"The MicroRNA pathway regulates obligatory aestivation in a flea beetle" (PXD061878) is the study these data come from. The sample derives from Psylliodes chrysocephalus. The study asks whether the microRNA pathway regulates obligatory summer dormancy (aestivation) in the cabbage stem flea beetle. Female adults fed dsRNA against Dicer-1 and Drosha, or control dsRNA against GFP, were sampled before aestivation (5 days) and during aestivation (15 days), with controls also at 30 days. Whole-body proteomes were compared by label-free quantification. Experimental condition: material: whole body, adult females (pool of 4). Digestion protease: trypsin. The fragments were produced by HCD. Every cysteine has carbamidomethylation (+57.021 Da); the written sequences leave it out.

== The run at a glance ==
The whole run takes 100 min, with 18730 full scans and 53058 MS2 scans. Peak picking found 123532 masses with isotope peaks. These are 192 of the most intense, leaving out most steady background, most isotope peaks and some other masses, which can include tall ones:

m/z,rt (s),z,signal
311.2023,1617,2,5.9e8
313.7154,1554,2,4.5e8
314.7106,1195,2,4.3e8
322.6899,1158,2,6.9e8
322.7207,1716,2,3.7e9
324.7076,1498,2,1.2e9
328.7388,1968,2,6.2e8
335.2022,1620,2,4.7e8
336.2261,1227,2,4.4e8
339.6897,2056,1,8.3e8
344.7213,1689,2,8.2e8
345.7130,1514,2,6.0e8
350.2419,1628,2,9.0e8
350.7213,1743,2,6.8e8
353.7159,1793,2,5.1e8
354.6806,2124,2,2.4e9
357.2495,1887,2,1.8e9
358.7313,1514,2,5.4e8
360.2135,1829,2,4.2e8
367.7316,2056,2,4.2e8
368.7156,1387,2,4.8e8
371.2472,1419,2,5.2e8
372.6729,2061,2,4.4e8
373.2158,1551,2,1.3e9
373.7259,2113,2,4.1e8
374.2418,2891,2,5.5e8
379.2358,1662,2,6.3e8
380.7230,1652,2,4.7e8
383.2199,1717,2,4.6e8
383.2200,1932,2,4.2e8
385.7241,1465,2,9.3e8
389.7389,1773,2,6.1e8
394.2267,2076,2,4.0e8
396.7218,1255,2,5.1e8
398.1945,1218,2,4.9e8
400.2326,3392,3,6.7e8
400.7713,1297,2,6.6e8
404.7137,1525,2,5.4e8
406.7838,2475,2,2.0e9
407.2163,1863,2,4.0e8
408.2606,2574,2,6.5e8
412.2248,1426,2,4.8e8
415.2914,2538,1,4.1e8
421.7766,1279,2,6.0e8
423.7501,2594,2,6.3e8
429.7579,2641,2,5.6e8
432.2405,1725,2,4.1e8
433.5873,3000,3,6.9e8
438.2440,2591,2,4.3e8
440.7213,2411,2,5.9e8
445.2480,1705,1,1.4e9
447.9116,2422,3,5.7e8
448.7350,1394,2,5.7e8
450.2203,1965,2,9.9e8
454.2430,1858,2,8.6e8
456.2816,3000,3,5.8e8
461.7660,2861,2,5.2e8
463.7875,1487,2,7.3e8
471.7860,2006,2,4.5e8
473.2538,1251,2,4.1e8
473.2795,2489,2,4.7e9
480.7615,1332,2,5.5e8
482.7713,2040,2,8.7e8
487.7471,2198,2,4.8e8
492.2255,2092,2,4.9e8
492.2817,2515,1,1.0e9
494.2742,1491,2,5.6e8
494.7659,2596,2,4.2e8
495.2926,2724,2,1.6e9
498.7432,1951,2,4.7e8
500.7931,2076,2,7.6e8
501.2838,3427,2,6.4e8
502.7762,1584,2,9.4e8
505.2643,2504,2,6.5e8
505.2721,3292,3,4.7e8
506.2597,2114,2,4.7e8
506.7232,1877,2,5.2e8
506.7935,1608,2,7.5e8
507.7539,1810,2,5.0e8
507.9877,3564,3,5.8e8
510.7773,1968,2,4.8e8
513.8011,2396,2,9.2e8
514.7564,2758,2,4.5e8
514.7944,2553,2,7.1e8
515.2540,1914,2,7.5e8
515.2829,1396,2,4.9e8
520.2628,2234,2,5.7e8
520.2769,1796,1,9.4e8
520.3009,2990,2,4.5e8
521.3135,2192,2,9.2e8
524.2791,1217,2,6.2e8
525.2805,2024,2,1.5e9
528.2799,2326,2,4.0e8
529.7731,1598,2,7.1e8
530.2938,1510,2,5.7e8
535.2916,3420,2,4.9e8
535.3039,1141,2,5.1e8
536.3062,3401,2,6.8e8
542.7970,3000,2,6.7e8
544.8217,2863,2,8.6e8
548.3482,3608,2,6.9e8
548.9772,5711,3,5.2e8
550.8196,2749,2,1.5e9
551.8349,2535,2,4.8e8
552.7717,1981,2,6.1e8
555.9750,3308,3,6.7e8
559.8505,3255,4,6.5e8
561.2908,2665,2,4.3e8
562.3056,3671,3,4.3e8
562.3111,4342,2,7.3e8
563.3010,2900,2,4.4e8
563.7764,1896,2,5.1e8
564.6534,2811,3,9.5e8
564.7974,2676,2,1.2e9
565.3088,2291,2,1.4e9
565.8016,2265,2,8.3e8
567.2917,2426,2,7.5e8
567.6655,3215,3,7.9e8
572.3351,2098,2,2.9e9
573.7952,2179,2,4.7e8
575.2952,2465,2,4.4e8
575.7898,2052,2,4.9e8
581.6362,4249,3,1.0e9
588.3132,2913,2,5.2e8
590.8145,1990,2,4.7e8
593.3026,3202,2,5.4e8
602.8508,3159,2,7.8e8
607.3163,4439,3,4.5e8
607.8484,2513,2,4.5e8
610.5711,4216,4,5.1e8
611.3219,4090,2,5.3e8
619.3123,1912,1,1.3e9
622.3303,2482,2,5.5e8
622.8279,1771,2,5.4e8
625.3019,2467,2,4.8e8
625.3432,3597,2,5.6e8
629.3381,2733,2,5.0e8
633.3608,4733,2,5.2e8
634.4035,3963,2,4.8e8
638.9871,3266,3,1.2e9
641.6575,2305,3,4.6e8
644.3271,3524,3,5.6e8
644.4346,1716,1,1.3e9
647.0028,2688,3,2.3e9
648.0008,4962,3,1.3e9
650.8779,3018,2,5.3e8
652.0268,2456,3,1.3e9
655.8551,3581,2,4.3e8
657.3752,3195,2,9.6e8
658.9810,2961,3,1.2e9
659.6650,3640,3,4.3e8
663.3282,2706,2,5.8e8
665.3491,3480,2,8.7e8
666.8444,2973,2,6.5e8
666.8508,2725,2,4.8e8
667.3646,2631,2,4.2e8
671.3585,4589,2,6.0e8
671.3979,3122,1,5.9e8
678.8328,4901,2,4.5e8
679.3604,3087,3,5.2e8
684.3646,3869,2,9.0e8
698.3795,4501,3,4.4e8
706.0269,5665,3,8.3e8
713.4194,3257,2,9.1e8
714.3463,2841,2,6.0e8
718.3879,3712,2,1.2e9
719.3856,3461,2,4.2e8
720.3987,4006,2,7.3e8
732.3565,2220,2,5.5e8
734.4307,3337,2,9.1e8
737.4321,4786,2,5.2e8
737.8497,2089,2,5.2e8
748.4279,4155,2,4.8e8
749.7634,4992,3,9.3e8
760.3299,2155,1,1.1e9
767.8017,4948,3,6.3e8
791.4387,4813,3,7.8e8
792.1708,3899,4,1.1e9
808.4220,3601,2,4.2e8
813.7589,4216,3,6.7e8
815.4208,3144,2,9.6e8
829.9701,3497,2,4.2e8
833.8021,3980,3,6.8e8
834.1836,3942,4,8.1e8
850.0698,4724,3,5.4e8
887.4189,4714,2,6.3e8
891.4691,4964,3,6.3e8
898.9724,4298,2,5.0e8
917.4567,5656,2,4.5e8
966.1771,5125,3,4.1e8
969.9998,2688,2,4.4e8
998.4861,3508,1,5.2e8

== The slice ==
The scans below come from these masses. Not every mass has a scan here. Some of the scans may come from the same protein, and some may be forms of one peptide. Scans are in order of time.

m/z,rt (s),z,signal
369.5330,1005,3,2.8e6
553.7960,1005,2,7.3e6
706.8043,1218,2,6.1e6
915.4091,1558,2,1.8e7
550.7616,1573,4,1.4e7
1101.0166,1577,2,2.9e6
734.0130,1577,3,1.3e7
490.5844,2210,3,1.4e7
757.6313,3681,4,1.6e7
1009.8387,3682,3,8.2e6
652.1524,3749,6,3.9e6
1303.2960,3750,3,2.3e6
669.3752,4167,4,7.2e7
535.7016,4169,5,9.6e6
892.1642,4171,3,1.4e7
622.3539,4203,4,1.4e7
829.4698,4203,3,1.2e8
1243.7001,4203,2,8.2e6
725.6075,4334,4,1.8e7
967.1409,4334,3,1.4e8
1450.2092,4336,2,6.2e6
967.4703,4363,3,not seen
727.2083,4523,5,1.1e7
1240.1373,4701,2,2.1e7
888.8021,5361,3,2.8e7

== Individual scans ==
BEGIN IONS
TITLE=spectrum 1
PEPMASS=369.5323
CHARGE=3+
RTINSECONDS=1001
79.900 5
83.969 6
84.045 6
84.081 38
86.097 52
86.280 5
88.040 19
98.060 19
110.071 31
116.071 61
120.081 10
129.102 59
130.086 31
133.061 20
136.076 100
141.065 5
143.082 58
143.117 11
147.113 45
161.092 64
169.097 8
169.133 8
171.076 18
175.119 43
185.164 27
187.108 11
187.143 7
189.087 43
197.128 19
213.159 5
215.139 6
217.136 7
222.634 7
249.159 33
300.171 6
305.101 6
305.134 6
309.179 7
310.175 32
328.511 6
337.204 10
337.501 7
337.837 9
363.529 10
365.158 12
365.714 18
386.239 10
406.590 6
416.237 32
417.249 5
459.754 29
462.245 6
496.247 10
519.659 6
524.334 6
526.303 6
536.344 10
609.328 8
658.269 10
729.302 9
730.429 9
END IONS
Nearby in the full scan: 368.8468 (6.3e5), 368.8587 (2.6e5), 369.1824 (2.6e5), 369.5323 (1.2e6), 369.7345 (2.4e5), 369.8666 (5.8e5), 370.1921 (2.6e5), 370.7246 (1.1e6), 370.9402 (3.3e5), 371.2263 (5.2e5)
Ion assignments:
147.113  y1 +K
310.175  y2 +Y
536.344  y4 +LI
337.204  y5^2+ +H
730.429  y6 +G
365.714  y6^2+
416.237  y7^2+ +T
459.754  y8^2+ +S
189.087  b2 +ST
129.102  y1-H2O
130.086  y1-NH3
171.076  b2-H2O
161.092  a2
363.529  p-H2O^3+
84.081  imm K-NH3
86.097  imm L/I
110.071  imm H
136.076  imm Y
Candidate: STSTGHLIYK 99%

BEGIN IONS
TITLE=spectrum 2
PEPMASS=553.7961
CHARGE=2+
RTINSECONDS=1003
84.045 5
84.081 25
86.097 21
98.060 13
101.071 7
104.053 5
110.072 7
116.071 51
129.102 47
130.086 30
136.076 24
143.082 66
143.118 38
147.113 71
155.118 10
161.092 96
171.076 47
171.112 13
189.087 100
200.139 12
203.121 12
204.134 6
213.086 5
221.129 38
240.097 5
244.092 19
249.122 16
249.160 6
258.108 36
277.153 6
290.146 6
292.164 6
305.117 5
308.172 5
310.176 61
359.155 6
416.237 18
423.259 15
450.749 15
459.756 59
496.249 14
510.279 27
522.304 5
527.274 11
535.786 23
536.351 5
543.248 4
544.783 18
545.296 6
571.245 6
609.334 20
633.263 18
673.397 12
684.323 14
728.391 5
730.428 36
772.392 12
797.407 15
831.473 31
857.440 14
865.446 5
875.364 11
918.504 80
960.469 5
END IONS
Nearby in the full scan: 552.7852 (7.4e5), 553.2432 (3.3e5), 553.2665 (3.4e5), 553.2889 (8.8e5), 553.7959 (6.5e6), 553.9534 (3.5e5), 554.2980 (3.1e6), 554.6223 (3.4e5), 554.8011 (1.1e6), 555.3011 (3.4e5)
The same neutral mass as scan 1, at another charge and at about the same time. Shared peaks include scan 1's b2, y1, y2, y4, y6, y7^2+ and y8^2+.
Ion assignments:
147.113  y1 +K
310.176  y2 +Y
423.259  y3 +I
536.351  y4 +L
673.397  y5 +H
730.428  y6 +G
831.473  y7 +T
416.237  y7^2+
918.504  y8 +S
459.756  y8^2+
510.279  y9^2+ +T
189.087  b2 +ST
571.245  b6
684.323  b7 +L
797.407  b8 +I
960.469  b9 +Y
129.102  y1-H2O
130.086  y1-NH3
292.164  y2-H2O
450.749  y8-H2O^2+
171.076  b2-H2O
258.108  b3-H2O
359.155  b4-H2O
161.092  a2
543.248  a6
544.783  p-H2O^2+
249.160  internal IY-CO
277.153  internal IY
308.172  internal GHL
84.081  imm K-NH3
86.097  imm L/I
110.072  imm H
136.076  imm Y
Candidate: STSTGHLIYK 99%

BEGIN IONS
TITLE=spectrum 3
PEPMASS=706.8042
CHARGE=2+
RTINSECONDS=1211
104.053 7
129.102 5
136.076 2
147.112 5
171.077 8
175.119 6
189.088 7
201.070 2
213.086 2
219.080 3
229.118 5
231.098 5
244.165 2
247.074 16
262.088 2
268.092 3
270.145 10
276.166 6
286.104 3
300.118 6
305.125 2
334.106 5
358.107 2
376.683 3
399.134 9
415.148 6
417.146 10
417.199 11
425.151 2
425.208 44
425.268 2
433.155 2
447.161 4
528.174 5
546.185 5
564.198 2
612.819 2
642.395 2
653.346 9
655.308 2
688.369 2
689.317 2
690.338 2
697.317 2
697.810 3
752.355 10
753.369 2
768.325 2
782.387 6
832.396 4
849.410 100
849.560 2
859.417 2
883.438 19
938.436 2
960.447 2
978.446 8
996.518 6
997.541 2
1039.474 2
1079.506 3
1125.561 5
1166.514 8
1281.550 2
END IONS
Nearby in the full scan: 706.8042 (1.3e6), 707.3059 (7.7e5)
Ion assignments:
175.119  y1 +R
276.166  y2 +T
655.308  y5 +YSE
752.355  y6 +P
376.683  y6^2+
849.410  y7 +P
425.208  y7^2+
978.446  y8 +E
1079.506  y9 +T
1166.514  y10 +S
1281.550  y11 +D
247.074  b2 +MD
334.106  b3 +S
564.198  b5 +TE
832.396  y7-NH3
960.447  y8-H2O
417.146  b4-H2O
546.185  b5-H2O
219.080  a2
697.810  p-H2O^2+
213.086  internal TE-H2O
231.098  internal TE
433.155  internal DSTE
104.053  imm M
136.076  imm Y
Candidate: MDSTEPPYSETR 99%
Apparently also in the isolation window: STVEITEGGINHR [z=2] - b2 189.088, b4 417.199, y6 653.346, y7 782.387, y8 883.438, y9 996.518, y10 1125.561

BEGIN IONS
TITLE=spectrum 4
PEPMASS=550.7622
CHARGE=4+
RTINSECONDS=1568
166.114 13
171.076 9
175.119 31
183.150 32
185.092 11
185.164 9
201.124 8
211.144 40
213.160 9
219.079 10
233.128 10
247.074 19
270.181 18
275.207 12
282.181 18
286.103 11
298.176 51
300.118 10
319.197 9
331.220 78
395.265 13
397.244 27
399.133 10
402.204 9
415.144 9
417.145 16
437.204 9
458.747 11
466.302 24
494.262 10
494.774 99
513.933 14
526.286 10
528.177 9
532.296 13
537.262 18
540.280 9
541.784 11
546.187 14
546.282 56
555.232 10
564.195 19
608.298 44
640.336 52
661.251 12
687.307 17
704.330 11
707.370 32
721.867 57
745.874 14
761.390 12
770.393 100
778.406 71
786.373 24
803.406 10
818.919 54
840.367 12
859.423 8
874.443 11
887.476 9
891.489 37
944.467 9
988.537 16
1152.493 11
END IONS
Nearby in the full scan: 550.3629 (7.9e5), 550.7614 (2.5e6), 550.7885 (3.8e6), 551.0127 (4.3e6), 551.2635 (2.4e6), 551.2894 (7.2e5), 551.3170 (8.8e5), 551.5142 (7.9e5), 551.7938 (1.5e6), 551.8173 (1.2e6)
Ion assignments:
275.207  y2 +KK
532.296  y8^2+
640.336  y10^2+ +SE
721.867  y11^2+ +Y
770.393  y12^2+ +P
513.933  y12^3+
818.919  y13^2+ +P
546.282  y13^3+
247.074  b2 +MD
564.195  b5 +STE
661.251  b6 +P
761.390  y12-H2O^2+
874.443  y14-H2O^2+
417.145  b4-H2O
546.187  b5-H2O
219.079  a2
Candidate: MDSTEPPYSENRFEEIKK 90%
Apparently also in the isolation window: IPIAVATSSSR [z=2] - y1 175.119, b2 211.144, b4 395.265, y5 537.262, y6 608.298, y7 707.370, y8 778.406, y9 891.489, y10 988.537

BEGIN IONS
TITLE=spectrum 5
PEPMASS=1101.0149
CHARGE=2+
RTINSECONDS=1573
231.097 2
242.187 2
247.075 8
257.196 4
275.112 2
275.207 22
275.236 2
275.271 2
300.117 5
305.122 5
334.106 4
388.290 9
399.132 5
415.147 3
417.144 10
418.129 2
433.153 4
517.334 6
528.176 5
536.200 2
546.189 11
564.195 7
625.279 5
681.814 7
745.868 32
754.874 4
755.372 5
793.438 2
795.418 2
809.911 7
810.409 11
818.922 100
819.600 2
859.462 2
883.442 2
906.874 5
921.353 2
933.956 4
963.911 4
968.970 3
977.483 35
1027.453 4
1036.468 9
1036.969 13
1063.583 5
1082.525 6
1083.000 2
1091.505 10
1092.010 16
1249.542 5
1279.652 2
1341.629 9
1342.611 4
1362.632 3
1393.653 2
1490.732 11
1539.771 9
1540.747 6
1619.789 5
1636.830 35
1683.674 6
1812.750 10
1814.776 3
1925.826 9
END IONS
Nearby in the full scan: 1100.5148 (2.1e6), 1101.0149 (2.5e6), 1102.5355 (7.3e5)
Ion assignments:
275.207  y2 +KK
388.290  y3 +I
517.334  y4 +E
793.438  y6 +FE
1063.583  y8 +NR
1279.652  y10 +SE
1539.771  y12 +PY
1636.830  y13 +P
818.922  y13^2+
883.442  y14^2+ +E
933.956  y15^2+ +T
977.483  y16^2+ +S
247.075  b2 +MD
334.106  b3 +S
564.195  b5 +TE
921.353  b8 +PPY
1683.674  b14
1812.750  b15 +E
906.874  b15^2+
1925.826  b16 +I
1027.453  b17^2+ +K
257.196  y2-H2O
1619.789  y13-NH3
809.911  y13-H2O^2+
810.409  y13-NH3^2+
968.970  y16-NH3^2+
417.144  b4-H2O
546.189  b5-H2O
536.200  a5
1091.505  p-H2O^2+
1092.010  p-NH3^2+
231.097  internal TE
242.187  internal IK
433.153  internal DSTE
Candidate: MDSTEPPYSENRFEEIKK picked at isotope +1 99%

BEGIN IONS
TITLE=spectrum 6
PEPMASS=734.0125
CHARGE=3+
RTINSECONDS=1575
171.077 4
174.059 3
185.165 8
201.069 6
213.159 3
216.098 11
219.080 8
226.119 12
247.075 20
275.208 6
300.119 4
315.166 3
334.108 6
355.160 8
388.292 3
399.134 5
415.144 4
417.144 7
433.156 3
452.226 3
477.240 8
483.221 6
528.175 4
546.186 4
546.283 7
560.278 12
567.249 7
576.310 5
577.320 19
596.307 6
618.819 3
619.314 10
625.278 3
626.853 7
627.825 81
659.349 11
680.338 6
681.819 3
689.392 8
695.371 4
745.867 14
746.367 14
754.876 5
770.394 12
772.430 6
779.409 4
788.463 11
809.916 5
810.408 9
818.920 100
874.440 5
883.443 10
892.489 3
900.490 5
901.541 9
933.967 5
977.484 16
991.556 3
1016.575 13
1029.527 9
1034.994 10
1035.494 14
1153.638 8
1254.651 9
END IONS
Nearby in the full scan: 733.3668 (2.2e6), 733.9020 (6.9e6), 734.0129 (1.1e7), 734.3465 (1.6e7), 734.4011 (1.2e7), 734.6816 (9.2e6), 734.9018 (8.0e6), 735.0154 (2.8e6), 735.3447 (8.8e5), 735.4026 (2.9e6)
Same neutral mass as scan 4, at another charge and at about the same time. The peaks in common include that scan's b2, y2, y12^2+ and y13^2+.
Ion assignments:
275.208  y2 +KK
388.292  y3 +I
770.394  y12^2+
818.920  y13^2+ +P
883.443  y14^2+ +E
933.967  y15^2+ +T
977.484  y16^2+ +S
1034.994  y17^2+ +D
247.075  b2 +MD
334.108  b3 +S
809.916  y13-H2O^2+
810.408  y13-NH3^2+
874.440  y14-H2O^2+
417.144  b4-H2O
546.186  b5-H2O
219.080  a2
433.156  internal DSTE
1035.494  y17^2+ iso1
Candidate: MDSTEPPYSENRFEEIKK 90%
Apparently also in the isolation window: SQVHDIVLVGGSTR [z=2] - b2 216.098, b3 315.166, b4 452.226, y5 477.240, b5 567.249, y6 576.310, b6 680.338, y7 689.392, b7 779.409, y8 788.463, b8 892.489, y9 901.541, b9 991.556, y10 1016.575, y11 1153.638

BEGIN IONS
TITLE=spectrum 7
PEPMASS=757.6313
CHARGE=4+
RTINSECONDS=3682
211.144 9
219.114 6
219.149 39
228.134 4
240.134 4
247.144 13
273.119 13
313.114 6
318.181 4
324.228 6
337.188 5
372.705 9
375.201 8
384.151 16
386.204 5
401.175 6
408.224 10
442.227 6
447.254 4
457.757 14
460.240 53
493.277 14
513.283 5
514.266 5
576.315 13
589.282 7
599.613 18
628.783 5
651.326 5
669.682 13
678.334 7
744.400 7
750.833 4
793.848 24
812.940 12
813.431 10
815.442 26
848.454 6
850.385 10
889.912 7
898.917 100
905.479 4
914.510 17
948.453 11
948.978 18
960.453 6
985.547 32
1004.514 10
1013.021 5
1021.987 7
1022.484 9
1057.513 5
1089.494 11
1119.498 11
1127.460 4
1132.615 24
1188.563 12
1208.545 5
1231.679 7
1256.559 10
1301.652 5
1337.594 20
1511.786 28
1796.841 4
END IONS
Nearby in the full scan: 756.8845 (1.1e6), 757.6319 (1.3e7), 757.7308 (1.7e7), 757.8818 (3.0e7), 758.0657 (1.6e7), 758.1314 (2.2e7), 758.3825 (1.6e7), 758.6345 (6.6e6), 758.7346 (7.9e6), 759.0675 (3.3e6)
Ion assignments:
460.240  y4
589.282  y5 +E
1119.498  y10
1256.559  y11 +H
628.783  y11^2+
793.848  y14^2+ +SGW
850.385  y15^2+ +I
1796.841  y16 +P
898.917  y16^2+
599.613  y16^3+
948.453  y17^2+ +V
1021.987  y18^2+ +F
1057.513  y19^2+ +A
576.315  b5
337.188  b6^2+ +P
744.400  b7 +A
372.705  b7^2+
815.442  b8 +A
408.224  b8^2+
914.510  b9 +V
457.757  b9^2+
985.547  b10 +A
493.277  b10^2+
1132.615  b11 +F
1231.679  b12 +V
442.227  y4-H2O
889.912  y16-H2O^2+
211.144  internal PI
219.114  internal AF
219.149  internal FV-CO
240.134  internal PAA
247.144  internal FV
318.181  internal VAF
678.334  internal PISGWH
1022.484  y18^2+ iso1
Candidate: KIGYNPAAVAFVPISGWHGDNMLEPSEK 99%

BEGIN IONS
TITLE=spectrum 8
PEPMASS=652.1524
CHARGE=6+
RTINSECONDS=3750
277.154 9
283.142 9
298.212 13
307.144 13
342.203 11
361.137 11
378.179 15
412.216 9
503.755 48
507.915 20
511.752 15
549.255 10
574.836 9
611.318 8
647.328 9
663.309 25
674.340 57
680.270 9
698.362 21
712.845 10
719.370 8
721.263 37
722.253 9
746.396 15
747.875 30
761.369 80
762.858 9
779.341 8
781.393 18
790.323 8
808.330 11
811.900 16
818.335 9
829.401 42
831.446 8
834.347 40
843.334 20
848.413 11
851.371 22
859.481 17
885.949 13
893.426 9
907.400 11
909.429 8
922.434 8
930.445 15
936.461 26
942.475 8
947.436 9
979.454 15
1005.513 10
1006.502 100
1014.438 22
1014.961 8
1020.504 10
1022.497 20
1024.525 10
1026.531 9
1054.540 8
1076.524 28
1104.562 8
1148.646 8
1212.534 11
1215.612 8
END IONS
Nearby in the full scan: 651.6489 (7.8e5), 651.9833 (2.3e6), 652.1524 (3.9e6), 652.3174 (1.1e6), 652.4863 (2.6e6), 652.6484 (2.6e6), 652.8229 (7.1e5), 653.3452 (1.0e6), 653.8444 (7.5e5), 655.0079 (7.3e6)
Ion assignments:
307.144  y2 +CK
378.179  y3 +A
549.255  y9^2+
1212.534  y10 +D
663.309  y11^2+ +L
712.845  y12^2+ +V
761.369  y13^2+ +P
507.915  y13^3+
811.900  y14^2+ +T
893.426  y15^2+ +Y
979.454  y17^2+ +N(+0.98)G
1014.961  y18^2+ +A
1076.524  y29^3+
680.270  b7
808.330  b8 +Q
907.400  b9 +V
790.323  b8-H2O
1215.612  b12-NH3
283.142  internal PGQ
Candidate: GASDFMAQVIVLNHPGQIAN(+0.98)GYTPVLDCHTAHIACK picked at isotope +1 90%

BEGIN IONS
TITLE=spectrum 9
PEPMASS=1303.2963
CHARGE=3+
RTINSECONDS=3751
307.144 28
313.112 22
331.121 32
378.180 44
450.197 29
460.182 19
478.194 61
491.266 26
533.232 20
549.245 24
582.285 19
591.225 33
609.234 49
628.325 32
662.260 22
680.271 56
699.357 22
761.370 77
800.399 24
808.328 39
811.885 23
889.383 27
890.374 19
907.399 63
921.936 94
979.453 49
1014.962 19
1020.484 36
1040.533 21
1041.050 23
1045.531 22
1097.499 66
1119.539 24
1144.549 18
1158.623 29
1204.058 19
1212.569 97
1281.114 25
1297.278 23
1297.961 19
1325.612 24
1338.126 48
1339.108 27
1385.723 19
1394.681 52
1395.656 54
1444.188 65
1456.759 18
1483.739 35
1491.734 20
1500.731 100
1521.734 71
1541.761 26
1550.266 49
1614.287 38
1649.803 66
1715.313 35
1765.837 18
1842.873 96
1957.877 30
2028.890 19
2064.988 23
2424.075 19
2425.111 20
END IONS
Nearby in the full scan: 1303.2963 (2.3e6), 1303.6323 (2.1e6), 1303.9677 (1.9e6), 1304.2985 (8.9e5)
Ion assignments:
307.144  y2 +CK
378.180  y3 +A
491.266  y4 +I
628.325  y5 +H
699.357  y6 +A
800.399  y7 +T
1097.499  y9 +CH
549.245  y9^2+
1325.612  y11 +LD
1521.734  y13 +PV
761.370  y13^2+
811.885  y14^2+ +T
1842.873  y16 +GY
921.936  y16^2+
1957.877  y17 +N(+0.98)
979.453  y17^2+
2028.890  y18 +A
1014.962  y18^2+
1212.569  y22^2+
1281.114  y23^2+ +H
1338.126  y24^2+ +N
1394.681  y25^2+ +L
1444.188  y26^2+ +V
1500.731  y27^2+ +I
1550.266  y28^2+ +V
1614.287  y29^2+ +Q
1649.803  y30^2+ +A
1715.313  y31^2+ +M
331.121  b4
478.194  b5 +F
609.234  b6 +M
680.271  b7 +A
808.328  b8 +Q
907.399  b9 +V
1020.484  b10 +I
1119.539  b11 +V
1483.739  b14 +LNH
1765.837  b17 +PGQ
2064.988  b20 +IAN(+0.98)
1204.058  y22-NH3^2+
1491.734  y27-H2O^2+
1541.761  y28-NH3^2+
313.112  b4-H2O
460.182  b5-H2O
591.225  b6-H2O
662.260  b7-H2O
889.383  b9-H2O
890.374  b9-NH3
450.197  a5
1297.278  p-NH3^3+
582.285  internal PGQIAN(+0.98)
Candidate: GASDFMAQVIVLNHPGQIAN(+0.98)GYTPVLDCHTAHIACK picked at isotope +1 90%

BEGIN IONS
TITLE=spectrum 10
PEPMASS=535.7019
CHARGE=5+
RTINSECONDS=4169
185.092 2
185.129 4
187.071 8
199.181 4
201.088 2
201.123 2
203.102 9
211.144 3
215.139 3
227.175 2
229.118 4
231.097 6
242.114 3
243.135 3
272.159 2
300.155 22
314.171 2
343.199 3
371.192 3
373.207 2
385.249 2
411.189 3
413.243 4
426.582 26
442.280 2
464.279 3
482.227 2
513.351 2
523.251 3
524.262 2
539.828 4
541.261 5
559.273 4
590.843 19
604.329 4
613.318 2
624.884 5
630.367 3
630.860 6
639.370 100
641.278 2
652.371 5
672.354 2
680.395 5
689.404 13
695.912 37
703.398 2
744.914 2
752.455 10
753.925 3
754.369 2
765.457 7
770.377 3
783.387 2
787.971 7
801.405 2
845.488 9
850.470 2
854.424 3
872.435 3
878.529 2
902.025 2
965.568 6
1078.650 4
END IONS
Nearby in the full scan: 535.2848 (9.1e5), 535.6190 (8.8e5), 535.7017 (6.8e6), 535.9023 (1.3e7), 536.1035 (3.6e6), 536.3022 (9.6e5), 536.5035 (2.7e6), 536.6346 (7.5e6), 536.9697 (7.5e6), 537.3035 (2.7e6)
Ion assignments:
513.351  y4
590.843  y10^2+
639.370  y11^2+ +P
426.582  y11^3+
695.912  y12^2+ +L
464.279  y12^3+
752.455  y13^2+ +I
787.971  y14^2+ +A
845.488  y15^2+ +D
902.025  y16^2+ +L
187.071  b2 +GE
559.273  b6
672.354  b7 +I
801.405  b8 +E
872.435  b9 +A
630.367  y11-H2O^2+
630.860  y11-NH3^2+
541.261  b6-H2O
783.387  b8-H2O
854.424  b9-H2O
185.092  internal PS
185.129  internal AL
199.181  internal LI-CO
201.088  internal EA
201.123  internal LD-CO
203.102  internal TT
211.144  internal LP
215.139  internal TL
227.175  internal LI
229.118  internal LD
243.135  internal IE
300.155  internal ALD
314.171  internal IEA
371.192  internal ALDA
373.207  internal GTTL
413.243  internal LDAI
Candidate: GEGTTLIEALDAILPPSRPTEKPLR 99%
Apparently also in the isolation window: TEEGILSILETFKK [z=3] - b2 231.097, y5 652.371, y7 878.529, y8 965.568, y9 1078.650

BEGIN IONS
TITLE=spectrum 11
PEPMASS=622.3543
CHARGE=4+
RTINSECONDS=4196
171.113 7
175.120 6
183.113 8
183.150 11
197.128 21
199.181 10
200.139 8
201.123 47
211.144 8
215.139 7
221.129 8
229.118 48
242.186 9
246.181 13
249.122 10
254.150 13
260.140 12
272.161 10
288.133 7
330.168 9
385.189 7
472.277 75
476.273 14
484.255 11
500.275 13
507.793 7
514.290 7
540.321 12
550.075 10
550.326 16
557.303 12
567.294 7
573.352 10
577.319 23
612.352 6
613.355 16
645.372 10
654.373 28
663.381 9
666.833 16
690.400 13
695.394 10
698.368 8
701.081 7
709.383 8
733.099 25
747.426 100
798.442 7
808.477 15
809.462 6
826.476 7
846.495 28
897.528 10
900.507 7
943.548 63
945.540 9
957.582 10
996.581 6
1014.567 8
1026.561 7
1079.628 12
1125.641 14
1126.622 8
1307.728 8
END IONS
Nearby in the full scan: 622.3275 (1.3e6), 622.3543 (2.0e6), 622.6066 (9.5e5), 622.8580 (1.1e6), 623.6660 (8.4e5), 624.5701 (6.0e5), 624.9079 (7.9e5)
Ion assignments:
246.181  y2 +VK
476.273  y4 +TE
577.319  y5 +T
690.400  y6 +L
747.426  y7 +G
846.495  y8 +V
943.548  y9 +P
472.277  y9^2+
1014.567  y10 +A
507.793  y10^2+
229.118  b2 +VE
330.168  b3 +T
500.275  b5 +GI
613.355  b6 +L
1026.561  b10
1125.641  b11 +V
663.381  b13^2+ +VT
996.581  y10-H2O
1307.728  b13-H2O
654.373  b13-H2O^2+
201.123  a2
171.113  internal GI
197.128  internal PV
215.139  internal LT
221.129  internal TF-CO
242.186  internal LK
249.122  internal TF
254.150  internal PVG
272.161  internal TGI
385.189  internal PGMV
Candidate: VETGILKPGMVVTFAPVGLTTEVK 99%

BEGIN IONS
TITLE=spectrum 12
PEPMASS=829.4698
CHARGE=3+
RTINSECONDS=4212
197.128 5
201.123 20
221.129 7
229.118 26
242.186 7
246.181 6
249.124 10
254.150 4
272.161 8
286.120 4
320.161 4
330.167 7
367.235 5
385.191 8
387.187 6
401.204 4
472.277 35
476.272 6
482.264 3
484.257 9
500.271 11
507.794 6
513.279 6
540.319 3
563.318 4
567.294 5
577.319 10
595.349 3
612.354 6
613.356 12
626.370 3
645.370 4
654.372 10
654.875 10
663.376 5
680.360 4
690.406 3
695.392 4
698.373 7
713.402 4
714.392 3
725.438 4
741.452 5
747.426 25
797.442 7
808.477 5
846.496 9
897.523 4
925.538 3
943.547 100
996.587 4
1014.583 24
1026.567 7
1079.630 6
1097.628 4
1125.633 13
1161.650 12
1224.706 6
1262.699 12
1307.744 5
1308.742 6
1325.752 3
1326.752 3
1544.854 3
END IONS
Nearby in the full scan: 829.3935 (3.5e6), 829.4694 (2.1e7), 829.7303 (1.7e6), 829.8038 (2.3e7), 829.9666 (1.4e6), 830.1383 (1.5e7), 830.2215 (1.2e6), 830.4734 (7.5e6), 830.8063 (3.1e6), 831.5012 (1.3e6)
Same neutral mass as scan 11, at another charge and at about the same time. Shared peaks include scan 11's y5, y6, y7, y8, y9, y9^2+, y10 and y10^2+.
Ion assignments:
246.181  y2 +VK
476.272  y4 +TE
577.319  y5 +T
690.406  y6 +L
747.426  y7 +G
846.496  y8 +V
943.547  y9 +P
472.277  y9^2+
1014.583  y10 +A
507.794  y10^2+
1161.650  y11 +F
1262.699  y12 +T
229.118  b2 +VE
330.167  b3 +T
387.187  b4 +G
500.271  b5 +I
613.356  b6 +L
741.452  b7 +K
1026.567  b10 +PGM
1125.633  b11 +V
563.318  b11^2+
1224.706  b12 +V
1325.752  b13 +T
663.376  b13^2+
925.538  y9-H2O
482.264  b5-H2O
595.349  b6-H2O
1307.744  b13-H2O
654.372  b13-H2O^2+
201.123  a2
197.128  internal PV
221.129  internal TF-CO
242.186  internal LK
249.124  internal TF
254.150  internal PVG
272.161  internal TGI
286.120  internal PGM
320.161  internal TFA
367.235  internal PVGL
385.191  internal PGMV
401.204  internal ETGI
484.257  internal PGMVV
654.875  b13-H2O^2+ iso1
1308.742  b13-H2O iso1
1326.752  b13 iso1
Candidate: VETGILKPGMVVTFAPVGLTTEVK 99%

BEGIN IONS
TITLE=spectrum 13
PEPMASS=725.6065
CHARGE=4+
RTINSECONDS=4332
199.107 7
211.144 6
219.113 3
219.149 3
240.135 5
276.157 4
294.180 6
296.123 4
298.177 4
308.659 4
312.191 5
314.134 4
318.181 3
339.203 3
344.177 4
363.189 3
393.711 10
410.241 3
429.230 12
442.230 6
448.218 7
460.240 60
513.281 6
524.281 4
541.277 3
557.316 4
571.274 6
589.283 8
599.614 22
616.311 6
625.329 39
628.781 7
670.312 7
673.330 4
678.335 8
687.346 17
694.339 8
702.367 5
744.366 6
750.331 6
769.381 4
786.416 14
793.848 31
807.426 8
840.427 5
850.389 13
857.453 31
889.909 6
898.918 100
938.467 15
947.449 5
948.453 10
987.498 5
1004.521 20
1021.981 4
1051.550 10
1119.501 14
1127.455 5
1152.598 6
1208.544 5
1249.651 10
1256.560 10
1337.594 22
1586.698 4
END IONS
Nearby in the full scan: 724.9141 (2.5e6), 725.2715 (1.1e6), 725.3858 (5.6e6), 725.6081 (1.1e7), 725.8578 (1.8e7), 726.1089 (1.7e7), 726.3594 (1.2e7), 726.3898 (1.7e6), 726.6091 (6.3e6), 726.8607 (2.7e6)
Relative to scan 7, this peptide measures about 128.10 Da lighter. Shared peaks include that scan's y11, y11^2+, y14^2+, y15^2+, y16^2+, y16^3+, y17^2+ and y18^2+. Shifted by that mass: that scan's b5 to 448.218 (b4 here), b7 to 616.311 (b6 here), b8 to 687.346 (b7 here), b9 to 786.416 (b8 here), b10 to 857.453 (b9 here).
Ion assignments:
276.157  y2 +EK
363.189  y3 +S
460.240  y4 +P
589.283  y5 +E
702.367  y6 +L
947.449  y8 +NM
1119.501  y10 +GD
1256.560  y11 +H
628.781  y11^2+
750.331  y13^2+ +GW
1586.698  y14 +S
793.848  y14^2+
850.389  y15^2+ +I
898.918  y16^2+ +P
599.614  y16^3+
948.453  y17^2+ +V
1021.981  y18^2+ +F
448.218  b4
616.311  b6 +PA
687.346  b7 +A
786.416  b8 +V
857.453  b9 +A
1004.521  b10 +F
442.230  y4-H2O
571.274  y5-H2O
889.909  y16-H2O^2+
769.381  b8-NH3
840.427  b9-NH3
987.498  b10-NH3
211.144  internal PI
219.113  internal AF
240.135  internal PAA
296.123  internal EPS-H2O
298.177  internal PIS
314.134  internal EPS
318.181  internal VAF
339.203  internal PAAV
410.241  internal PAAVA
541.277  internal PISGW
678.335  internal PISGWH
Candidate: IGYNPAAVAFVPISGWHGDNMLEPSEK 99%

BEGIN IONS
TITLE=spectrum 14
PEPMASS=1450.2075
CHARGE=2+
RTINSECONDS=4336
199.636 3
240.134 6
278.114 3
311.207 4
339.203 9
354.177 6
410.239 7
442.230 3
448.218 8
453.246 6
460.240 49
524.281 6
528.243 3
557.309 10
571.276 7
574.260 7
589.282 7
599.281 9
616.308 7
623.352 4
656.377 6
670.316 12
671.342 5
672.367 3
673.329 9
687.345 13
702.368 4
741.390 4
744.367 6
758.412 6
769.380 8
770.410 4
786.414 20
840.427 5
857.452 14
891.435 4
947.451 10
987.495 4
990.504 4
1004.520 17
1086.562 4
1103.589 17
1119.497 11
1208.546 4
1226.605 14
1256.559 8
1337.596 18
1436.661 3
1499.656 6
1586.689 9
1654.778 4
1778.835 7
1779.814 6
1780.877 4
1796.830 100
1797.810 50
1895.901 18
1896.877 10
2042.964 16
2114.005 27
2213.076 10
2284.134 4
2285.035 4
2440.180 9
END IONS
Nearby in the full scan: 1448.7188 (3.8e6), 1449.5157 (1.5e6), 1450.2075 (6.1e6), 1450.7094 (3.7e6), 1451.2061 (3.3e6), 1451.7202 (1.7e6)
The same neutral mass as scan 13, in a different charge state and at about the same time. Recurring here: scan 13's b10, y4, y5, y6, y8, y10, y11 and y14.
Ion assignments:
460.240  y4
589.282  y5 +E
702.368  y6 +L
947.451  y8 +NM
1119.497  y10 +GD
1256.559  y11 +H
1499.656  y13 +GW
1586.689  y14 +S
1796.830  y16 +PI
1895.901  y17 +V
2042.964  y18 +F
2114.005  y19 +A
2213.076  y20 +V
1226.605  y23^2+ +PAA
448.218  b4
616.308  b6 +PA
687.345  b7 +A
786.414  b8 +V
857.452  b9 +A
1004.520  b10 +F
1103.589  b11 +V
2440.180  b23
442.230  y4-H2O
571.276  y5-H2O
1778.835  y16-H2O
1779.814  y16-NH3
528.243  b5-NH3
599.281  b6-NH3
670.316  b7-NH3
769.380  b8-NH3
840.427  b9-NH3
987.495  b10-NH3
1086.562  b11-NH3
240.134  internal PAA
278.114  internal YN
339.203  internal PAAV
354.177  internal NPAA
410.239  internal PAAVA
557.309  internal PAAVAF
Candidate: IGYNPAAVAFVPISGWHGDNMLEPSEK 99%

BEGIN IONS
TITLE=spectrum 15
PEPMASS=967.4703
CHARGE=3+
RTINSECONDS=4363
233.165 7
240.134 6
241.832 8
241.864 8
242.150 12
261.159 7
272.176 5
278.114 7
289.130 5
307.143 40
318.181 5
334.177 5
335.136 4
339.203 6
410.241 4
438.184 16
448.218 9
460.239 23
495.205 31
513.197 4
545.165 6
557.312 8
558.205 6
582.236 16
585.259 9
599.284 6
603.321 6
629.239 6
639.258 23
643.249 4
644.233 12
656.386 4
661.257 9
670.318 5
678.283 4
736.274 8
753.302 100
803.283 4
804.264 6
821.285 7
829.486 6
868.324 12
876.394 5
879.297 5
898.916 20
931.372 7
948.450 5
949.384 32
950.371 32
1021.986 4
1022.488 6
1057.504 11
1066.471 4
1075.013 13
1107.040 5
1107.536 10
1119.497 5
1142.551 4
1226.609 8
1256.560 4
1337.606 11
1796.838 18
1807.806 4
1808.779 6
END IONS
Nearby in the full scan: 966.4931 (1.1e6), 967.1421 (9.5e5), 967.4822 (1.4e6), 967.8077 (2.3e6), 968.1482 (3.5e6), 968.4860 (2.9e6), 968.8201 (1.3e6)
Ion assignments:
460.239  y4
1119.497  y10
1256.560  y11 +H
1796.838  y16
898.916  y16^2+
948.450  y17^2+ +V
1021.986  y18^2+ +F
1057.504  y19^2+ +A
1107.040  y20^2+ +V
1142.551  y21^2+ +A
1226.609  y23^2+ +PA
334.177  b3 +IGY
448.218  b4 +N
599.284  b6-NH3
670.318  b7-NH3
1022.488  y18^2+ iso1
1107.536  y20^2+ iso1
Candidate: IGYNPAAVAFVPISGWHGDNMLEPSEK picked at isotope +1 60% / IGYN(+0.98)PAAVAFVPISGWHGDNMLEPSEK 25%

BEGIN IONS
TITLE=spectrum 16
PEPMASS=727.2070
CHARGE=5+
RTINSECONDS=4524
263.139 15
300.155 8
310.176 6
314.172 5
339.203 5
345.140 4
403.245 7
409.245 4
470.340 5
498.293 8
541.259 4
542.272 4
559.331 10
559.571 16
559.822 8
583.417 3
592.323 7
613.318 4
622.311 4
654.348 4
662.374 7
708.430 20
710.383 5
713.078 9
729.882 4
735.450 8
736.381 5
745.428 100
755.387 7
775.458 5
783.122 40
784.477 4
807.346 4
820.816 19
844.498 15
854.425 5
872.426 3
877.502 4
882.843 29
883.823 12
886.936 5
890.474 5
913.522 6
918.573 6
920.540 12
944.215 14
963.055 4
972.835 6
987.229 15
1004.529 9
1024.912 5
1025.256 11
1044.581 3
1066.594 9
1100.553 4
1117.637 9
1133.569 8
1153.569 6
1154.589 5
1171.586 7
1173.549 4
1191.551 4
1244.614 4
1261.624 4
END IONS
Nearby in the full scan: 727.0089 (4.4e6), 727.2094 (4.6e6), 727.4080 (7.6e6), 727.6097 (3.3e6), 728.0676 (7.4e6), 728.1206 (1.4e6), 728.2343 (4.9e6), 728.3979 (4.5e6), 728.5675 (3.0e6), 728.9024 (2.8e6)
Ion assignments:
310.176  y2 +YK
409.245  y3 +V
735.450  y12^2+
713.078  y18^3+
1117.637  y19^2+ +P
745.428  y19^3+
783.122  y20^3+ +L
820.816  y21^3+ +I
844.498  y22^3+ +A
882.843  y23^3+ +D
920.540  y24^3+ +L
944.215  y25^3+ +A
987.229  y26^3+ +E
1024.912  y27^3+ +I
345.140  b4
872.426  b9
1100.553  b11 +LD
1171.586  b12 +A
541.259  b6-H2O
654.348  b7-H2O
854.425  b9-H2O
1153.569  b12-H2O
263.139  internal VY
300.155  internal ALD
314.172  internal IEA
339.203  internal PLQ
Candidate: GEGTTLIEALDAILPPSRPTEKPLRLPLQDVYK picked at isotope +1 90%

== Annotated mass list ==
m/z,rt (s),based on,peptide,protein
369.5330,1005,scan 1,STSTGHLIYK,a variant or close relative of Elongation factor 1-alpha (A0A9P0CKU5)
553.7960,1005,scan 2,STSTGHLIYK,a variant or close relative of Elongation factor 1-alpha (A0A9P0CKU5)
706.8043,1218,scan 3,MDSTEPPYSETR,a variant or close relative of Elongation factor 1-alpha (A0A9P0CKU5)
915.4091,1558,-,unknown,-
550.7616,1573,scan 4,MDSTEPPYSENRFEEIKK,Elongation factor 1-alpha (A0A9P0CKU5)
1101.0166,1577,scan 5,MDSTEPPYSENRFEEIKK picked at isotope +1,Elongation factor 1-alpha (A0A9P0CKU5)
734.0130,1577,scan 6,MDSTEPPYSENRFEEIKK,Elongation factor 1-alpha (A0A9P0CKU5)
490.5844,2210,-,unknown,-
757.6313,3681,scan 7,KIGYNPAAVAFVPISGWHGDNMLEPSEK,Elongation factor 1-alpha (A0A9P0CKU5)
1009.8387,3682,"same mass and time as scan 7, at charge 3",KIGYNPAAVAFVPISGWHGDNMLEPSEK,Elongation factor 1-alpha (A0A9P0CKU5)
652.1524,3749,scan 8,GASDFMAQVIVLNHPGQIAN(+0.98)GYTPVLDCHTAHIACK picked at isotope +1,a variant or close relative of Elongation factor 1-alpha (A0A9P0CKU5)
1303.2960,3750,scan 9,GASDFMAQVIVLNHPGQIAN(+0.98)GYTPVLDCHTAHIACK picked at isotope +1,a variant or close relative of Elongation factor 1-alpha (A0A9P0CKU5)
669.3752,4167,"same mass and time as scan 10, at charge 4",GEGTTLIEALDAILPPSRPTEKPLR,a variant or close relative of Elongation factor 1-alpha (A0A9P0CKU5)
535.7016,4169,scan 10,GEGTTLIEALDAILPPSRPTEKPLR,a variant or close relative of Elongation factor 1-alpha (A0A9P0CKU5)
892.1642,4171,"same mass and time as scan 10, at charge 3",GEGTTLIEALDAILPPSRPTEKPLR,a variant or close relative of Elongation factor 1-alpha (A0A9P0CKU5)
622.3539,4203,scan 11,VETGILKPGMVVTFAPVGLTTEVK,a variant or close relative of Elongation factor 1-alpha (A0A9P0CKU5)
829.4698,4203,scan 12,VETGILKPGMVVTFAPVGLTTEVK,a variant or close relative of Elongation factor 1-alpha (A0A9P0CKU5)
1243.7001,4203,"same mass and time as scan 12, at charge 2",VETGILKPGMVVTFAPVGLTTEVK,a variant or close relative of Elongation factor 1-alpha (A0A9P0CKU5)
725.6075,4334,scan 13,IGYNPAAVAFVPISGWHGDNMLEPSEK,Elongation factor 1-alpha (A0A9P0CKU5)
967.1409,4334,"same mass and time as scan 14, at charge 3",IGYNPAAVAFVPISGWHGDNMLEPSEK,Elongation factor 1-alpha (A0A9P0CKU5)
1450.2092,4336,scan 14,IGYNPAAVAFVPISGWHGDNMLEPSEK,Elongation factor 1-alpha (A0A9P0CKU5)
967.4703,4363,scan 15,IGYNPAAVAFVPISGWHGDNMLEPSEK picked at isotope +1 (uncertain),Elongation factor 1-alpha (A0A9P0CKU5)
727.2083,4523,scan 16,GEGTTLIEALDAILPPSRPTEKPLRLPLQDVYK picked at isotope +1,a variant or close relative of Elongation factor 1-alpha (A0A9P0CKU5)
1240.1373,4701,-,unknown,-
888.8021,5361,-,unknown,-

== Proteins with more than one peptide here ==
- Scans 1, 2, 3, 4, 5, 6, 7, 8, 9, 10, 11, 12, 13, 14, 15 and 16: 9 peptides of Elongation factor 1-alpha (PSYICH_LOCUS4170, A0A9P0CKU5) or of its close relatives.